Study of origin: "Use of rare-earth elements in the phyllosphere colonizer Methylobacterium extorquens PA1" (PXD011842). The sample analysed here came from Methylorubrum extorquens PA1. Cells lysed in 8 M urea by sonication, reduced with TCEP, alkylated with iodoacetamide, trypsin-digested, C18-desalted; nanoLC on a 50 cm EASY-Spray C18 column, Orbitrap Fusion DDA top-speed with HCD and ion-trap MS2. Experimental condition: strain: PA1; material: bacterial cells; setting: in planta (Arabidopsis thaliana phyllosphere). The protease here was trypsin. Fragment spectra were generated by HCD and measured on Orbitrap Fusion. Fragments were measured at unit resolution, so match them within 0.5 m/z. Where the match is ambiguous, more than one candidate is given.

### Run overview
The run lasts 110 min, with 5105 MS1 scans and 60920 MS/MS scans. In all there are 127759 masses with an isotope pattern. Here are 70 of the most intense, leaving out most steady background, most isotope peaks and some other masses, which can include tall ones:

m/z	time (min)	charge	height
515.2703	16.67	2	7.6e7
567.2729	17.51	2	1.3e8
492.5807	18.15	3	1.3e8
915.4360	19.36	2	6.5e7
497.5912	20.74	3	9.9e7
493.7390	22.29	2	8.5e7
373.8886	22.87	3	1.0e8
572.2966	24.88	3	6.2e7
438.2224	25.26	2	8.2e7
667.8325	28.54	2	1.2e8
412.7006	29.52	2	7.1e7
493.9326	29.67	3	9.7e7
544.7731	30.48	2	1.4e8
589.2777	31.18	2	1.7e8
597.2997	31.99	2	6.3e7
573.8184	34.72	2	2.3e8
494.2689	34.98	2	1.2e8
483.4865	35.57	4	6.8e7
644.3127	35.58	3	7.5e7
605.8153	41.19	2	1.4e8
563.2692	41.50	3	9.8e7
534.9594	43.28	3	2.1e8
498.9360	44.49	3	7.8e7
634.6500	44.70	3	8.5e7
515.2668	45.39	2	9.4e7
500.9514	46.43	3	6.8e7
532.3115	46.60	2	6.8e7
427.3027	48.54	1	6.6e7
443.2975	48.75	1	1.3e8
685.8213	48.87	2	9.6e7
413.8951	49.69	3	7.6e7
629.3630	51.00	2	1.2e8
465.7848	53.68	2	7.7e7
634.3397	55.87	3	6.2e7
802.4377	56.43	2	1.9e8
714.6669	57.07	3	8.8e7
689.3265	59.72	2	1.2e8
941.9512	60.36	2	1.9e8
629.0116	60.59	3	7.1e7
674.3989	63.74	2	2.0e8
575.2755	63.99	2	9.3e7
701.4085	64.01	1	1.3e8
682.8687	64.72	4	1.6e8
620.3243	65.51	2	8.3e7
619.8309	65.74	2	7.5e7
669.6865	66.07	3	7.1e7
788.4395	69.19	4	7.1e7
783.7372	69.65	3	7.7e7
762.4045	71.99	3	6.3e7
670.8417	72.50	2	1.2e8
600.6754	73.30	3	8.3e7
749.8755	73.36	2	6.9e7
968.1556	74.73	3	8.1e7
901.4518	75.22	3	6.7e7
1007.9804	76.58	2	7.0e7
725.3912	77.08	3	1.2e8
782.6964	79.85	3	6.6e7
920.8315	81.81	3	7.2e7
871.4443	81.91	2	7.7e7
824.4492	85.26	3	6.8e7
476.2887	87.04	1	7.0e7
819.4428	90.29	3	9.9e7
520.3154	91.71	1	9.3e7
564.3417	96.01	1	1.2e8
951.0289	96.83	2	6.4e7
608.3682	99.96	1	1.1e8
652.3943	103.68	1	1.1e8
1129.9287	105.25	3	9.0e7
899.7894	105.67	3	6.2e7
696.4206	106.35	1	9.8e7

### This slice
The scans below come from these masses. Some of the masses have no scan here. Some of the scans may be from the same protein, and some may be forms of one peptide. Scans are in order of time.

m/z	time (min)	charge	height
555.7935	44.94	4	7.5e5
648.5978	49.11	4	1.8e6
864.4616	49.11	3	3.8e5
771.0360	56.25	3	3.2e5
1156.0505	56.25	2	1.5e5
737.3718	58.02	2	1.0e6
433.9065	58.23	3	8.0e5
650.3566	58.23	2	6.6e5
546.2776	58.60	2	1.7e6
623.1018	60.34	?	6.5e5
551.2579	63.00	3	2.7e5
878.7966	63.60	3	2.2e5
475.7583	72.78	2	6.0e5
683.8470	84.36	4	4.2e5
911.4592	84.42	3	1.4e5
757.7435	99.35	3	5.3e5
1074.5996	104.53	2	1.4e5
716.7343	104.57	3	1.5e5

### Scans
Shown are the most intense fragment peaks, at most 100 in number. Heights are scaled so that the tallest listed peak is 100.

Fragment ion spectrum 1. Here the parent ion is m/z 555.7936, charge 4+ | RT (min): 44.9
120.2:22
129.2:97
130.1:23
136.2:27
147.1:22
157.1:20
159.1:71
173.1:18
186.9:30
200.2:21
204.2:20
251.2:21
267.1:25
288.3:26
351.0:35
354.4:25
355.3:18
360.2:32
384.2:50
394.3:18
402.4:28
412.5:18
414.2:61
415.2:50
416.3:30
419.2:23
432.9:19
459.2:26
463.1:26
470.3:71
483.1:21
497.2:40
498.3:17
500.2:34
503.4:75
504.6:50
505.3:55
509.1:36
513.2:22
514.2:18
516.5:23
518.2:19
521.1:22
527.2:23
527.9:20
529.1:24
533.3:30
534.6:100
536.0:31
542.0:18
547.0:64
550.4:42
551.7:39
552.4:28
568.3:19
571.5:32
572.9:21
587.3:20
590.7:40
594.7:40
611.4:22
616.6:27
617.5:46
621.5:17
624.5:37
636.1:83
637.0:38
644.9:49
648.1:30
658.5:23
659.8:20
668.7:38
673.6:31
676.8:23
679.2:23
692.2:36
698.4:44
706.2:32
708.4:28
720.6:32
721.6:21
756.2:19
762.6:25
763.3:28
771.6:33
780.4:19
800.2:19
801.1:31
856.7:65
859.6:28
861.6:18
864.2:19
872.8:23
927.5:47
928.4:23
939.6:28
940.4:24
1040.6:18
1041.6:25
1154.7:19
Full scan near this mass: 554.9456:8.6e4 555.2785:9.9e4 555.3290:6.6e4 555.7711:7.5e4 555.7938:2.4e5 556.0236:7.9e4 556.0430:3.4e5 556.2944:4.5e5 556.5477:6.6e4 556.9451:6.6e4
Possible identities:
1. DAQGHLSAFLLKGDAQAHAAAK 99%
Labelled peaks: 147.1 [y(1)+], 360.2 [y(4)+], 497.2 [y(5)+], 568.3 [y(6)+], 939.6 [y(10)+], 534.6 [y(11)++], 590.7 [y(12)++], 800.2 [y(16)++], 856.7 [y(17)++], 571.5 [y(17)+++], 636.1 [y(19)+++], 186.9 [b(2)+], 780.4 [b(8)+], 927.5 [b(9)+], 1040.6 [b(10)+], 644.9 [b(19)+++], 129.2 [y(1)-H2O+], 200.2 [y(2)-H2O+], 550.4 [y(6)-H2O+], 159.1 [a(2)+], 509.1 [b(5)+ or b(15)+++], 692.2 [b(21)+++ or b(7)-NH3+], 763.3 [b(8)-NH3+ or b(15)++], 120.2 [F immonium], 498.3 [y(5)+ isotope], 928.4 [b(9)+ isotope]

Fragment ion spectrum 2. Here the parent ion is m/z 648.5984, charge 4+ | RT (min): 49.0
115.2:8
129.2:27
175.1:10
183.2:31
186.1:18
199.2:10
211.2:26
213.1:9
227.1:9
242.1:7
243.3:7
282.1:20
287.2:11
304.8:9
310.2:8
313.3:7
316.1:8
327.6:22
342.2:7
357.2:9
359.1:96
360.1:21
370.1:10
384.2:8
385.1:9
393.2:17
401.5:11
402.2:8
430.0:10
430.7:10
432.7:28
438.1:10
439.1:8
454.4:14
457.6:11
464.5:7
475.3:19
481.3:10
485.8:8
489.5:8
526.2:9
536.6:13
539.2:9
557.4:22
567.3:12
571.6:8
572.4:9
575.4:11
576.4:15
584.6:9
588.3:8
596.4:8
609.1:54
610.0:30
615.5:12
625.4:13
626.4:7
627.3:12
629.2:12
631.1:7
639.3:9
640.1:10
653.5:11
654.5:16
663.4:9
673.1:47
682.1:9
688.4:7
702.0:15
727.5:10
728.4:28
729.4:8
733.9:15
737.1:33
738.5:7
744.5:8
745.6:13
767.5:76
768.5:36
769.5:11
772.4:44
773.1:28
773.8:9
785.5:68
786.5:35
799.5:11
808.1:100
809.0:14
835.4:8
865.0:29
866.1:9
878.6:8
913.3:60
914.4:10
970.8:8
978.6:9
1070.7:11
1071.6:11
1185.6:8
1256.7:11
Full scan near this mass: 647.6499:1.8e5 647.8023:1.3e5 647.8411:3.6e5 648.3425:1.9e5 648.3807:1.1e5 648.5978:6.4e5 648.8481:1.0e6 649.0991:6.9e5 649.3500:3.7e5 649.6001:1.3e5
Possible identities:
1. LKDEAPLPLAAQDSATGKPITDPSR 99%
Labelled peaks: 175.1 [y(1)+], 359.1 [y(3)+], 575.4 [y(5)+], 688.4 [y(6)+], 785.5 [y(7)+], 737.1 [y(14)++], 772.4 [y(15)++], 808.1 [y(16)++], 913.3 [y(18)++], 609.1 [y(18)+++], 242.1 [b(2)+], 357.2 [b(3)+], 557.4 [b(5)+], 654.5 [b(6)+], 767.5 [b(7)+], 432.7 [b(8)++], 489.5 [b(9)++], 682.1 [b(13)++], 342.2 [y(3)-NH3+], 615.5 [y(12)++ or b(12)-H2O++], 360.1 [y(3)+ isotope], 768.5 [b(7)+ isotope], 786.5 [y(7)+ isotope]

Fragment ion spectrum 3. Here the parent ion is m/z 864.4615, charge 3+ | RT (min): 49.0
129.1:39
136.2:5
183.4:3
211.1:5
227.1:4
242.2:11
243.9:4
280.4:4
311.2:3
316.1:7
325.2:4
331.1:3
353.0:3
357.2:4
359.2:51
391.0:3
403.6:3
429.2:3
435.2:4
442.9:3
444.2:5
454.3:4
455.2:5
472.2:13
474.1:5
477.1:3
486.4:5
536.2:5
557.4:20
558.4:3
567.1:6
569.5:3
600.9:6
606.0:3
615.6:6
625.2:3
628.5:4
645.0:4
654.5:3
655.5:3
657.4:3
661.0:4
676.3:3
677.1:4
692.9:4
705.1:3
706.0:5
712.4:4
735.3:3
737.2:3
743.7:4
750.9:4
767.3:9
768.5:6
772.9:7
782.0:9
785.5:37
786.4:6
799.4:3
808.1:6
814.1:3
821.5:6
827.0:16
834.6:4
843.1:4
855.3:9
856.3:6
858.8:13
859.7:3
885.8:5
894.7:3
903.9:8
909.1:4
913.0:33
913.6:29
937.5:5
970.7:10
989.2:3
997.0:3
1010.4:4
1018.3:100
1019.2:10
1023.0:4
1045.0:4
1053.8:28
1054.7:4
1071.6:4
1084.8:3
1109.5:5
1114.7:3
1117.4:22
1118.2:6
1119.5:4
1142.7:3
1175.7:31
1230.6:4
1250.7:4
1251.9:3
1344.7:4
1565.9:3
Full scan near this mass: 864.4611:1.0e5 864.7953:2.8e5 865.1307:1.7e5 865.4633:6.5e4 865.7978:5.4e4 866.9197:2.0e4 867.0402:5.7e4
The same neutral mass as scan 2, in a different charge state and at about the same time. The peaks in common include that scan's b(5)+, b(6)+, b(7)+, y(3)+, y(7)+, y(14)++, y(16)++ and y(18)++.
Possible identities:
1. LKDEAPLPLAAQDSATGKPITDPSR 99%
Labelled peaks: 359.2 [y(3)+], 785.5 [y(7)+], 913.6 [y(8)+], 970.7 [y(9)+], 1071.6 [y(10)+], 1142.7 [y(11)+], 737.2 [y(14)++], 808.1 [y(16)++], 913.0 [y(18)++], 1018.3 [y(20)++], 1053.8 [y(21)++], 1175.7 [y(23)++], 827.0 [y(24)+++], 242.2 [b(2)+], 357.2 [b(3)+], 486.4 [b(4)+], 557.4 [b(5)+], 654.5 [b(6)+], 767.3 [b(7)+], 1117.4 [b(22)++], 858.8 [precursor-H2O+++], 786.4 [y(7)+ isotope]

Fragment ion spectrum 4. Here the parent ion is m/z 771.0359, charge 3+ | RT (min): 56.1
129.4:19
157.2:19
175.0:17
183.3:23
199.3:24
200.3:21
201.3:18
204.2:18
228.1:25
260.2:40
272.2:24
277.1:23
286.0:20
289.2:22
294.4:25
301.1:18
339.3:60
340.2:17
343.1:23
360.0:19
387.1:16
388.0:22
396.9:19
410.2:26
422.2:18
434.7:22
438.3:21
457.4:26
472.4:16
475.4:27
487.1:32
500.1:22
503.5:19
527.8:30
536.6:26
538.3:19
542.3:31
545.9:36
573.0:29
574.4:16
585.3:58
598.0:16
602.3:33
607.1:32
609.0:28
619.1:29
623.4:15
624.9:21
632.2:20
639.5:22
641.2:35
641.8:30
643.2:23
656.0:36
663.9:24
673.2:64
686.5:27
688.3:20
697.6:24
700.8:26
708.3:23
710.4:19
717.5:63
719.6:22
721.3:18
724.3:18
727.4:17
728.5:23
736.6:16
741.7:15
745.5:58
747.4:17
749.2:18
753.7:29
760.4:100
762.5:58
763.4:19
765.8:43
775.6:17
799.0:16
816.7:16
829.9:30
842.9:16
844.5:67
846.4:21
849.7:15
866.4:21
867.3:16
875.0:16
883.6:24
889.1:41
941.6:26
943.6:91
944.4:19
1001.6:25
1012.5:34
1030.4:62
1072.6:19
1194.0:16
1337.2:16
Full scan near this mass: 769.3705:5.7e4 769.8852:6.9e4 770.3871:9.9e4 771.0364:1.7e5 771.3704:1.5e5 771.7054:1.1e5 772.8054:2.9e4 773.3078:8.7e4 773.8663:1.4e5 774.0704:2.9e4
Possible identities:
1. VC(+57.02)QVDAGDGQPLQVVC(+57.02)GAPNAR 99%
Labelled peaks: 175.0 [y(1)+], 457.4 [y(4)+], 585.3 [y(6)+], 745.5 [y(7)+], 844.5 [y(8)+], 943.6 [y(9)+], 472.4 [y(9)++], 641.2 [y(12)++], 260.2 [b(2)+], 388.0 [b(3)+], 487.1 [b(4)+], 602.3 [b(5)+], 673.2 [b(6)+], 1030.4 [b(10)+], 727.4 [y(7)-H2O+], 1012.5 [b(10)-H2O+]

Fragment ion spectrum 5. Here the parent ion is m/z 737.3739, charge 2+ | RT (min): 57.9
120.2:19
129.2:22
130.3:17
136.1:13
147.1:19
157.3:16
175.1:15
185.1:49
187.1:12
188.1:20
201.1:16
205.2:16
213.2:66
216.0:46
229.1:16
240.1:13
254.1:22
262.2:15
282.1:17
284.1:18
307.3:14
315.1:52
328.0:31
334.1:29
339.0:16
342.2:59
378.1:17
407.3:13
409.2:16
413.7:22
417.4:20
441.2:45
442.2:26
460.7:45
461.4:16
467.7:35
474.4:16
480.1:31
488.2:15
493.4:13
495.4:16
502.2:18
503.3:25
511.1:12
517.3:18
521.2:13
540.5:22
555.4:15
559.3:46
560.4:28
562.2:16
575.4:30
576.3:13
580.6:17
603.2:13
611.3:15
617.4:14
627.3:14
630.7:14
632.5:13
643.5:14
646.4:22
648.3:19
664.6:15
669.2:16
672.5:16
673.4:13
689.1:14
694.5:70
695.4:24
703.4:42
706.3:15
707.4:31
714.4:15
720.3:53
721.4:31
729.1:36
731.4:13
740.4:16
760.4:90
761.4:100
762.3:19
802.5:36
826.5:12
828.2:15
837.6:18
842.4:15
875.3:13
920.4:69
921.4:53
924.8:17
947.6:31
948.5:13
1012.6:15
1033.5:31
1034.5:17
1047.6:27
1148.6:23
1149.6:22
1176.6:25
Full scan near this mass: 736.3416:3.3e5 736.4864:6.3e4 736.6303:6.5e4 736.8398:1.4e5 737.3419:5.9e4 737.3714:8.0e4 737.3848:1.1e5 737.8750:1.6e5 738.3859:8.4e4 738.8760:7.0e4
Possible identities:
1. LVIDLC(+57.02)GGSPSEAR 99%
Labelled peaks: 175.1 [y(1)+], 559.3 [y(5)+], 646.4 [y(6)+], 703.4 [y(7)+], 760.4 [y(8)+], 920.4 [y(9)+], 460.7 [y(9)++], 1033.5 [y(10)+], 517.3 [y(10)++], 1148.6 [y(11)+], 213.2 [b(2)+], 441.2 [b(4)+], 714.4 [b(6)+], 185.1 [a(2)+], 1034.5 [y(10)+ isotope]

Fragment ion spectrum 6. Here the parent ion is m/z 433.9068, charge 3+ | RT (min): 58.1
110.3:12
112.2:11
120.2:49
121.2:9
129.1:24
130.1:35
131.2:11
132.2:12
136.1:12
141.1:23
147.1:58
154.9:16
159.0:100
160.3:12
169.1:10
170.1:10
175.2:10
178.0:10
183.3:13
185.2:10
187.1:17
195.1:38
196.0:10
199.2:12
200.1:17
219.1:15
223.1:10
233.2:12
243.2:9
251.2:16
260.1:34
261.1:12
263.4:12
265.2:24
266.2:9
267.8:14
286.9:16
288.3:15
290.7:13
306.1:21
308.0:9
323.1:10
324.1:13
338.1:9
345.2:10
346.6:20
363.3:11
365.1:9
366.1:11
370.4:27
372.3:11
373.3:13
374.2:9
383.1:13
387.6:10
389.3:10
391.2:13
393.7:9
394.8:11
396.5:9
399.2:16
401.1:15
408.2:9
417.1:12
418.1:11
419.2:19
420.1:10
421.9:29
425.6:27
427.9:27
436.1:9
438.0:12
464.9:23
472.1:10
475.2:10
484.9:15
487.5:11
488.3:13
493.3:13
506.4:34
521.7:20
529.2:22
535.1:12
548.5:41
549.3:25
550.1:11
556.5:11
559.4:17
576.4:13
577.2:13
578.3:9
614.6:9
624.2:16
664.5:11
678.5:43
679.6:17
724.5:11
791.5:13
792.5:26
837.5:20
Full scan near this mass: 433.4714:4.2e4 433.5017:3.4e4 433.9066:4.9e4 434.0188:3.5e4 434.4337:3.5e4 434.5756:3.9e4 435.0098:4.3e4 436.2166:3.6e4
Possible identities:
1. DAQGHLSAFLLK 99%
Labelled peaks: 147.1 [y(1)+], 260.1 [y(2)+], 373.3 [y(3)+], 678.5 [y(6)+], 791.5 [y(7)+], 493.3 [y(9)++], 577.2 [b(11)++], 548.5 [y(10)-H2O++], 159.0 [a(2)+], 120.2 [F immonium], 679.6 [y(6)+ isotope]

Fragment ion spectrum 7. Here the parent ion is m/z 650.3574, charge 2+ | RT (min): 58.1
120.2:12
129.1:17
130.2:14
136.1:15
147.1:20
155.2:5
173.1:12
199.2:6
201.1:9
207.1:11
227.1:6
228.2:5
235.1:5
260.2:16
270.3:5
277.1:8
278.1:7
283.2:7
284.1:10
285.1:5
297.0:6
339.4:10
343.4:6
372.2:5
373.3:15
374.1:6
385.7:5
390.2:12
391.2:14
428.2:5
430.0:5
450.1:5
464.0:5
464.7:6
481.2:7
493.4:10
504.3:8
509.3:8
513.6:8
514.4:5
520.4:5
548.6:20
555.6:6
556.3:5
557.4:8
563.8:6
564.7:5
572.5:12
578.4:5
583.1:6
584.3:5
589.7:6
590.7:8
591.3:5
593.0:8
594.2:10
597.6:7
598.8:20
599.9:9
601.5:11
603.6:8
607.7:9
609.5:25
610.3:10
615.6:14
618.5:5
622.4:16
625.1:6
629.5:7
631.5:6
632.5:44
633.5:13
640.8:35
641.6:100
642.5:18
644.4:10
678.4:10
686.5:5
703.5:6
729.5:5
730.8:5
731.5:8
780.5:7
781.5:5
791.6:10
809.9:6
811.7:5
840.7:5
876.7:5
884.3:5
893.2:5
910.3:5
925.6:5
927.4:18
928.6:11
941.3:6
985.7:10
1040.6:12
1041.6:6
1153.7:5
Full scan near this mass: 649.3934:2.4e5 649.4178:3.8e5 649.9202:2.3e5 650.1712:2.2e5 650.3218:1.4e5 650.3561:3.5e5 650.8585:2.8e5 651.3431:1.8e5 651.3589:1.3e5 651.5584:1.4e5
Same neutral mass as scan 6, at another charge and at about the same time. The peaks in common include scan 6's y(1)+, y(2)+, y(3)+, y(6)+ and y(9)++.
Possible identities:
1. DAQGHLSAFLLK 99%
Labelled peaks: 147.1 [y(1)+], 260.2 [y(2)+], 373.3 [y(3)+], 520.4 [y(4)+], 591.3 [y(5)+], 678.4 [y(6)+], 928.6 [y(8)+], 985.7 [y(9)+], 493.4 [y(9)++], 557.4 [y(10)++], 372.2 [b(4)+], 509.3 [b(5)+], 622.4 [b(6)+], 927.4 [b(9)+], 1040.6 [b(10)+], 1153.7 [b(11)+], 129.1 [y(1)-H2O+], 910.3 [b(9)-NH3+], 481.2 [a(5)+], 594.2 [a(6)+], 641.6 [precursor-H2O++], 120.2 [F immonium], 1041.6 [b(10)+ isotope]

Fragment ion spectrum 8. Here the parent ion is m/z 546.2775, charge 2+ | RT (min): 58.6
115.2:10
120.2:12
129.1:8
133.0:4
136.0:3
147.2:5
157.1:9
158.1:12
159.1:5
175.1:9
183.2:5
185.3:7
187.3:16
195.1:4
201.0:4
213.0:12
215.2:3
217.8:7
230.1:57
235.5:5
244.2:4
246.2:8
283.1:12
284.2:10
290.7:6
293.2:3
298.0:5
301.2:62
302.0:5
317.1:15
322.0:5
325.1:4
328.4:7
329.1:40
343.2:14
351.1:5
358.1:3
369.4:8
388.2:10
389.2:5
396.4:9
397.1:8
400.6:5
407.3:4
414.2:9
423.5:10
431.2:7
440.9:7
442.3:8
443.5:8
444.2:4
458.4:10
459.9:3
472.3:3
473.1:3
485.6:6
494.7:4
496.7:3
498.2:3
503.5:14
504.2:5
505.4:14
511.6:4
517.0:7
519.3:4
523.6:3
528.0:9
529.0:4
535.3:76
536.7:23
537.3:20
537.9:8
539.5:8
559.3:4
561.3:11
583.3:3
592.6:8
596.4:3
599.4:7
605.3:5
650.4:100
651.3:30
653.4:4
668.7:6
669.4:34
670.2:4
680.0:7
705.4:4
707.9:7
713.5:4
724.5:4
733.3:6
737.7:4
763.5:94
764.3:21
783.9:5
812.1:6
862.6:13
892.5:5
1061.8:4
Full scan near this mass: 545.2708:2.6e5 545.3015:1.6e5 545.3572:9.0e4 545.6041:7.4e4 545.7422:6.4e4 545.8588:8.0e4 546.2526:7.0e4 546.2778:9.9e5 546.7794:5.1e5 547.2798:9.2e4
Possible identities:
1. GGDVLDFAAAR 99%
Labelled peaks: 175.1 [y(1)+], 246.2 [y(2)+], 317.1 [y(3)+], 388.2 [y(4)+], 535.3 [y(5)+], 650.4 [y(6)+], 763.5 [y(7)+], 862.6 [y(8)+], 115.2 [b(2)+], 230.1 [b(3)+], 329.1 [b(4)+], 442.3 [b(5)+], 157.1 [y(1)-H2O+], 158.1 [y(1)-NH3+], 301.2 [a(4)+], 537.3 [precursor-H2O++], 120.2 [F immonium], 651.3 [y(6)+ isotope], 764.3 [y(7)+ isotope]

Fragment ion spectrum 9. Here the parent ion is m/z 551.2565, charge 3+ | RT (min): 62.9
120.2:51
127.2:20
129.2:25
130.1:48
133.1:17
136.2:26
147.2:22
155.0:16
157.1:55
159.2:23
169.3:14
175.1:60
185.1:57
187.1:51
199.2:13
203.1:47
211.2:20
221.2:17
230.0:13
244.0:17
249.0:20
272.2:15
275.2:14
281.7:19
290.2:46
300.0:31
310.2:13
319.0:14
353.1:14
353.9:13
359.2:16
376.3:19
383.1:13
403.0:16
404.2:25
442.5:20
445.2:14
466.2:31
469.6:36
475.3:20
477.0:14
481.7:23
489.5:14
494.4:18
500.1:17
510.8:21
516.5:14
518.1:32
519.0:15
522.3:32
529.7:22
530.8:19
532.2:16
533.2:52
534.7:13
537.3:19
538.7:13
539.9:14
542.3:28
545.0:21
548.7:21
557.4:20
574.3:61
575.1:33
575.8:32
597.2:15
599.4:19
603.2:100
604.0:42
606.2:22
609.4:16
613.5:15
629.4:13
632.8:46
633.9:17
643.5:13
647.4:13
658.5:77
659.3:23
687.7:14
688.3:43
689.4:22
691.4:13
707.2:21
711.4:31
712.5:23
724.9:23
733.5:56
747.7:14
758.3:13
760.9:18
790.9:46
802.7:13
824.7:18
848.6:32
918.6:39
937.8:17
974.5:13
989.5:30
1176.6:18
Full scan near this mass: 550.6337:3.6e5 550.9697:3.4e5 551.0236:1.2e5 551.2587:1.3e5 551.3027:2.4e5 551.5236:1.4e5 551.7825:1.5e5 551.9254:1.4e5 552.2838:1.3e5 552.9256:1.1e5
Possible identities:
1. ADSDIDLDRFVDDR 99%
Labelled peaks: 175.1 [y(1)+], 290.2 [y(2)+], 203.1 [y(3)++], 518.1 [y(8)++], 632.8 [y(10)++], 733.5 [y(12)++], 790.9 [y(13)++], 187.1 [b(2)+], 575.1 [b(10)++], 157.1 [y(1)-H2O+], 272.2 [y(2)-H2O+], 159.2 [a(2)+], 120.2 [F immonium]

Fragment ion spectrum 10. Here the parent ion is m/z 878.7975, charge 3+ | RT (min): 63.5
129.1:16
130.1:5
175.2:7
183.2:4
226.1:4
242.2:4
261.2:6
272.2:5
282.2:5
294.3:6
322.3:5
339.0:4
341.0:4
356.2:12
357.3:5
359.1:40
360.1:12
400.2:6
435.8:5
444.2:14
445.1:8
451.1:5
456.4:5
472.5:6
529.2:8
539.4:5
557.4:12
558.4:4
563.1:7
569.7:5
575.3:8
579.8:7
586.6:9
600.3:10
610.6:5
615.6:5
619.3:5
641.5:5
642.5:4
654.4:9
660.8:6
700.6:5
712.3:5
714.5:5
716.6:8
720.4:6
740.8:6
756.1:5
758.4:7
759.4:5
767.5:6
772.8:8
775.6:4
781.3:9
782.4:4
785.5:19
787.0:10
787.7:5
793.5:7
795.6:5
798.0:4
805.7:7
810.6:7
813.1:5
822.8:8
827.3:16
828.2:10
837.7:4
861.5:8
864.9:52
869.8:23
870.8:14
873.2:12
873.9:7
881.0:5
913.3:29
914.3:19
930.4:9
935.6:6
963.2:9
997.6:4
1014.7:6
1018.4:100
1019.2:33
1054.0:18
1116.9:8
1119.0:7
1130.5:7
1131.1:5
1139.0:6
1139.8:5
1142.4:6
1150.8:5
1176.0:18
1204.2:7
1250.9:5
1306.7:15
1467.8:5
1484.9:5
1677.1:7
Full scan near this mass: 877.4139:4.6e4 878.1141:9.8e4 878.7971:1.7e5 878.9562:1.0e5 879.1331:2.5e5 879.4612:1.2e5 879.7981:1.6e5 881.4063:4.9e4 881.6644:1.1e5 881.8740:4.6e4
Possible identities:
1. (+43.01)-LKDEAPLPLAAQDSATGKPITDPSR 50%
Labelled peaks: 175.2 [y(1)+], 359.1 [y(3)+], 575.3 [y(5)+], 785.5 [y(7)+], 615.6 [y(12)++], 864.9 [y(17)++], 1018.4 [y(20)++], 1054.0 [y(21)++], 1176.0 [y(23)++], 400.2 [b(3)+], 529.2 [b(4)+], 600.3 [b(5)+], 810.6 [b(7)+], 861.5 [b(17)++], 129.1 [a(1)+], 913.3 [y(8)+ or y(18)++], 873.2 [precursor-H2O+++], 360.1 [y(3)+ isotope]

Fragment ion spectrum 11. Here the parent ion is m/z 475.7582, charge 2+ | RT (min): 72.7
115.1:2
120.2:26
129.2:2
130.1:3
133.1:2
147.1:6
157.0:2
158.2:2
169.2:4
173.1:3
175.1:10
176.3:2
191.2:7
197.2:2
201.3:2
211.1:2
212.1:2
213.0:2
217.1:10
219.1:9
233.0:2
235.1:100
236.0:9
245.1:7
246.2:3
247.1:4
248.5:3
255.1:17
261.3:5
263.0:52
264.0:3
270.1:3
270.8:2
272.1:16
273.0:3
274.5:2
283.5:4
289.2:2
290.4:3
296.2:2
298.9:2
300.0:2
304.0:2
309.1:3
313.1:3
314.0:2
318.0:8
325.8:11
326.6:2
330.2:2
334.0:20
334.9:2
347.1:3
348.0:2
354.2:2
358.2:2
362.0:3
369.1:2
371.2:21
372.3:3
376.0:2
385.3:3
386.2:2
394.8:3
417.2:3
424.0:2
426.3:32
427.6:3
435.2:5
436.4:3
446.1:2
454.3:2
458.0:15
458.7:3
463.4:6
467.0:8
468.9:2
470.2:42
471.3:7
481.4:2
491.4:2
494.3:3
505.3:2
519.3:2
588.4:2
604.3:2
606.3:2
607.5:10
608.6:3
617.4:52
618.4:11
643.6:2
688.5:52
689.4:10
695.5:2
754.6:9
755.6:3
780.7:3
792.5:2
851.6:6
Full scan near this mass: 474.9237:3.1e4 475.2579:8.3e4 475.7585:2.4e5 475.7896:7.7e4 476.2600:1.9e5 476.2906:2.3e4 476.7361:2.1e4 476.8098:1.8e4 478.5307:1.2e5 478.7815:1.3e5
Possible identities:
1. DFAFVVPR 99%
Labelled peaks: 175.1 [y(1)+], 272.1 [y(2)+], 371.2 [y(3)+], 470.2 [y(4)+], 617.4 [y(5)+], 688.5 [y(6)+], 263.0 [b(2)+], 334.0 [b(3)+], 255.1 [y(2)-NH3+], 245.1 [b(2)-H2O+], 235.1 [a(2)+], 120.2 [F immonium], 372.3 [y(3)+ isotope], 471.3 [y(4)+ isotope], 618.4 [y(5)+ isotope], 689.4 [y(6)+ isotope]

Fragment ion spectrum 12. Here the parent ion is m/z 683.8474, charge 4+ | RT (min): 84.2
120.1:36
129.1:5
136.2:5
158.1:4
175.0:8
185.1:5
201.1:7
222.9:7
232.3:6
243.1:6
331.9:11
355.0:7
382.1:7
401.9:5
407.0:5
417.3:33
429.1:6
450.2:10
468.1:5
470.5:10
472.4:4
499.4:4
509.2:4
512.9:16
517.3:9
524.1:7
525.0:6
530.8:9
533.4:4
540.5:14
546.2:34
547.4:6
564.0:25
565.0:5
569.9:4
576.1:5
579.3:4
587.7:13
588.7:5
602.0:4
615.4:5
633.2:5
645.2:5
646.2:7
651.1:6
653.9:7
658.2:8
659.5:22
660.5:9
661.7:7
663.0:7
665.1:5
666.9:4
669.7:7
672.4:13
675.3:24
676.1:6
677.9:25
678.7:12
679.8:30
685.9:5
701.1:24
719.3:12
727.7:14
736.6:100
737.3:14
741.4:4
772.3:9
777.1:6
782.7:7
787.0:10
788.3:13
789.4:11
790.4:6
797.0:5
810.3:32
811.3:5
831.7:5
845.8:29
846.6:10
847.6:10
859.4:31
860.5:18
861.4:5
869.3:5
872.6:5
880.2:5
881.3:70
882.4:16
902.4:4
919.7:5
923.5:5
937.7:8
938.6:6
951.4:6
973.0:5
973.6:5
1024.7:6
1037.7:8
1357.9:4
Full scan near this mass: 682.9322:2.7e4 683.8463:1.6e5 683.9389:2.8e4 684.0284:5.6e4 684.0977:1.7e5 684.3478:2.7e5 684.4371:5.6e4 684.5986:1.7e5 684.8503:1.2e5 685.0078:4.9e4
Possible identities:
1. GEDKVRPYASPEAAFAALAELEGQGR 99%
Labelled peaks: 175.0 [y(1)+], 232.3 [y(2)+], 417.3 [y(4)+], 546.2 [y(5)+], 659.5 [y(6)+], 788.3 [y(7)+], 859.4 [y(8)+], 666.9 [y(13)++], 1024.7 [y(20)++], 701.1 [b(13)++], 736.6 [b(14)++], 810.3 [b(15)++], 540.5 [b(15)+++], 845.8 [b(16)++], 564.0 [b(16)+++], 881.3 [b(17)++], 587.7 [b(17)+++], 973.0 [b(19)++], 1037.7 [b(20)++], 727.7 [b(14)-H2O++ or b(14)-NH3++], 120.1 [F immonium], 660.5 [y(6)+ isotope], 860.5 [y(8)+ isotope]

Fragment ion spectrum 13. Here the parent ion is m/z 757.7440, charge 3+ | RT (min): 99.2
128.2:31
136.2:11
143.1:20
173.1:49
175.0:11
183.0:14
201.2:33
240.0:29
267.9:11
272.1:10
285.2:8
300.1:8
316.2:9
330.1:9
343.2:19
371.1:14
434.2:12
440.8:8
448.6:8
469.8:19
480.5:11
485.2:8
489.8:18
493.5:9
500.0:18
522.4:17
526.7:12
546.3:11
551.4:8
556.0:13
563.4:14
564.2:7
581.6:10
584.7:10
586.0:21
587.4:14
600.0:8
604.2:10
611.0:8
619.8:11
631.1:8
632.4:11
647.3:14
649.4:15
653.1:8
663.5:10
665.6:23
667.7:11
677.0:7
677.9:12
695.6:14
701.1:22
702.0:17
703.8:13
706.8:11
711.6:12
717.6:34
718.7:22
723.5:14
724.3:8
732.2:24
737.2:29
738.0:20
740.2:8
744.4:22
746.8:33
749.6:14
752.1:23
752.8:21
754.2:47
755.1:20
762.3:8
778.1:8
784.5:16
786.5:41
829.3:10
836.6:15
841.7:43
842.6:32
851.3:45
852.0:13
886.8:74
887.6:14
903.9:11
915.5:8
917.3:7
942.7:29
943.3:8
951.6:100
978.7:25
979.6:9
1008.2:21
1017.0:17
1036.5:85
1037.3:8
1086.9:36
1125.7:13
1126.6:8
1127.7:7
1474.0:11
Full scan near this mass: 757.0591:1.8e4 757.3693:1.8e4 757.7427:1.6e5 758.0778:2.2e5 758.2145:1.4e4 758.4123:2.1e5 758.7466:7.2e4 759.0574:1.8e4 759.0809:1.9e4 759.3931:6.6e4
Possible identities:
1. VTGIEAEVAYLFHGPLGLQTR 99%
Labelled peaks: 175.0 [y(1)+], 784.5 [y(7)+], 841.7 [y(8)+], 978.7 [y(9)+], 1125.7 [y(10)+], 563.4 [y(10)++], 619.8 [y(11)++], 737.2 [y(13)++], 786.5 [y(14)++], 851.3 [y(15)++], 886.8 [y(16)++], 1036.5 [y(19)++], 1086.9 [y(20)++], 201.2 [b(2)+], 647.3 [b(12)++], 744.4 [b(14)++], 611.0 [y(11)-H2O++], 173.1 [a(2)+], 752.1 [precursor-H2O+++], 136.2 [Y immonium], 979.6 [y(9)+ isotope], 1126.6 [y(10)+ isotope]

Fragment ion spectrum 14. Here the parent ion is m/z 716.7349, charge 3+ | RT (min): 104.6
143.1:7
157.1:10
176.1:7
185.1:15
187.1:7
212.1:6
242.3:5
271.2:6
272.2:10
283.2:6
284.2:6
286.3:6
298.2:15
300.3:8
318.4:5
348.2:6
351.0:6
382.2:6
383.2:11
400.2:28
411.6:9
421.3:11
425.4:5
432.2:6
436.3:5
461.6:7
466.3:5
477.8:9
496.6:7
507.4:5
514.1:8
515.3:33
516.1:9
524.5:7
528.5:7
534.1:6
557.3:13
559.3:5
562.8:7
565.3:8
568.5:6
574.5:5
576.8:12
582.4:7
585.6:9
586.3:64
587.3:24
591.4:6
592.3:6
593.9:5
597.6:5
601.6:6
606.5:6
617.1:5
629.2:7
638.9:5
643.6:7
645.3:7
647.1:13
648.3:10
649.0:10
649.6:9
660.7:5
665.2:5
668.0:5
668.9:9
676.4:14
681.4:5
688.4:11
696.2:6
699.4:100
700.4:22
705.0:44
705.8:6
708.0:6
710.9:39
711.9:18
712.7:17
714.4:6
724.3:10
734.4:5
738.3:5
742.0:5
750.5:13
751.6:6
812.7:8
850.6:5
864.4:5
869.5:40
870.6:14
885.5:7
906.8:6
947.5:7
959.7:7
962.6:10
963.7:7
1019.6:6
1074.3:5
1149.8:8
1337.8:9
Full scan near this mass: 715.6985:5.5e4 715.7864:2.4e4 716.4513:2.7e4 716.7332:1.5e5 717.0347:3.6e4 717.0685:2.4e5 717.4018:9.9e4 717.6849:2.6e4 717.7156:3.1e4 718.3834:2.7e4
Possible identities:
1. LALLGPNALVGEMGILADQPR 99%
Labelled peaks: 272.2 [y(2)+], 400.2 [y(3)+], 515.3 [y(4)+], 586.3 [y(5)+], 699.4 [y(6)+], 869.5 [y(8)+], 593.9 [y(11)++], 185.1 [b(2)+], 298.2 [b(3)+], 750.5 [b(8)+], 962.6 [b(10)+], 1019.6 [b(11)+], 668.9 [b(14)++], 383.2 [y(3)-NH3+], 681.4 [y(6)-H2O+], 157.1 [a(2)+ or y(1)-H2O+], 710.9 [precursor-H2O+++], 516.1 [y(4)+ isotope], 587.3 [y(5)+ isotope], 700.4 [y(6)+ isotope], 751.6 [b(8)+ isotope], 870.6 [y(8)+ isotope], 963.7 [b(10)+ isotope]

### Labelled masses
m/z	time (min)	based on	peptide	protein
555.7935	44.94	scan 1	DAQGHLSAFLLKGDAQAHAAAK	Putative aliphatic sulfonates-binding protein (A0AAX3WEK9)
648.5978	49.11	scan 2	LKDEAPLPLAAQDSATGKPITDPSR	Putative aliphatic sulfonates-binding protein (A0AAX3WEK9)
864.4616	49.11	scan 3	LKDEAPLPLAAQDSATGKPITDPSR	Putative aliphatic sulfonates-binding protein (A0AAX3WEK9)
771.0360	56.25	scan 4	VC(+57.02)QVDAGDGQPLQVVC(+57.02)GAPNAR	pheT
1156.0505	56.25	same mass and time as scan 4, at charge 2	VC(+57.02)QVDAGDGQPLQVVC(+57.02)GAPNAR	pheT
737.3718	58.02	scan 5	LVIDLC(+57.02)GGSPSEAR	pheT
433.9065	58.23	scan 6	DAQGHLSAFLLK	Putative aliphatic sulfonates-binding protein (A0AAX3WEK9)
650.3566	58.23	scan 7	DAQGHLSAFLLK	Putative aliphatic sulfonates-binding protein (A0AAX3WEK9)
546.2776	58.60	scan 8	GGDVLDFAAAR	Putative aliphatic sulfonates-binding protein (A0AAX3WEK9)
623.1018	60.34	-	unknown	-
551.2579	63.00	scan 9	ADSDIDLDRFVDDR	Putative aliphatic sulfonates-binding protein (A0AAX3WEK9)
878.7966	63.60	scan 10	(+43.01)-LKDEAPLPLAAQDSATGKPITDPSR (only a guess)	Putative aliphatic sulfonates-binding protein (A0AAX3WEK9), if the peptide is right
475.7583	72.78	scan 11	DFAFVVPR	pheT
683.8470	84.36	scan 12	GEDKVRPYASPEAAFAALAELEGQGR	Putative aliphatic sulfonates-binding protein (A0AAX3WEK9)
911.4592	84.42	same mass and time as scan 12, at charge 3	GEDKVRPYASPEAAFAALAELEGQGR	Putative aliphatic sulfonates-binding protein (A0AAX3WEK9)
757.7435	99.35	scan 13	VTGIEAEVAYLFHGPLGLQTR	Putative aliphatic sulfonates-binding protein (A0AAX3WEK9)
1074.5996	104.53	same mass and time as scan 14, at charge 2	LALLGPNALVGEMGILADQPR	Crp/Fnr family transcriptional regulator (A0A1S1P8M8)
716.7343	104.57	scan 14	LALLGPNALVGEMGILADQPR	Crp/Fnr family transcriptional regulator (A0A1S1P8M8)

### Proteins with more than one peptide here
- Scans 1, 2, 3, 6, 7, 8, 9, 12 and 13: 7 peptides of Putative aliphatic sulfonates-binding protein (KEC54_18435, A0AAX3WEK9, Methylorubrum extorquens). These scans cover residues 281-301, 326-339, 356-380, 388-413 and 439-471 of its 480 residues. Scan 10 may belong here too.
- Scans 4, 5 and 11: 3 peptides of Phenylalanine--tRNA ligase beta subunit (pheT, A0AAX3WMI9, Methylorubrum extorquens). These scans cover residues 64-85, 383-396 and 721-728 of its 807 residues.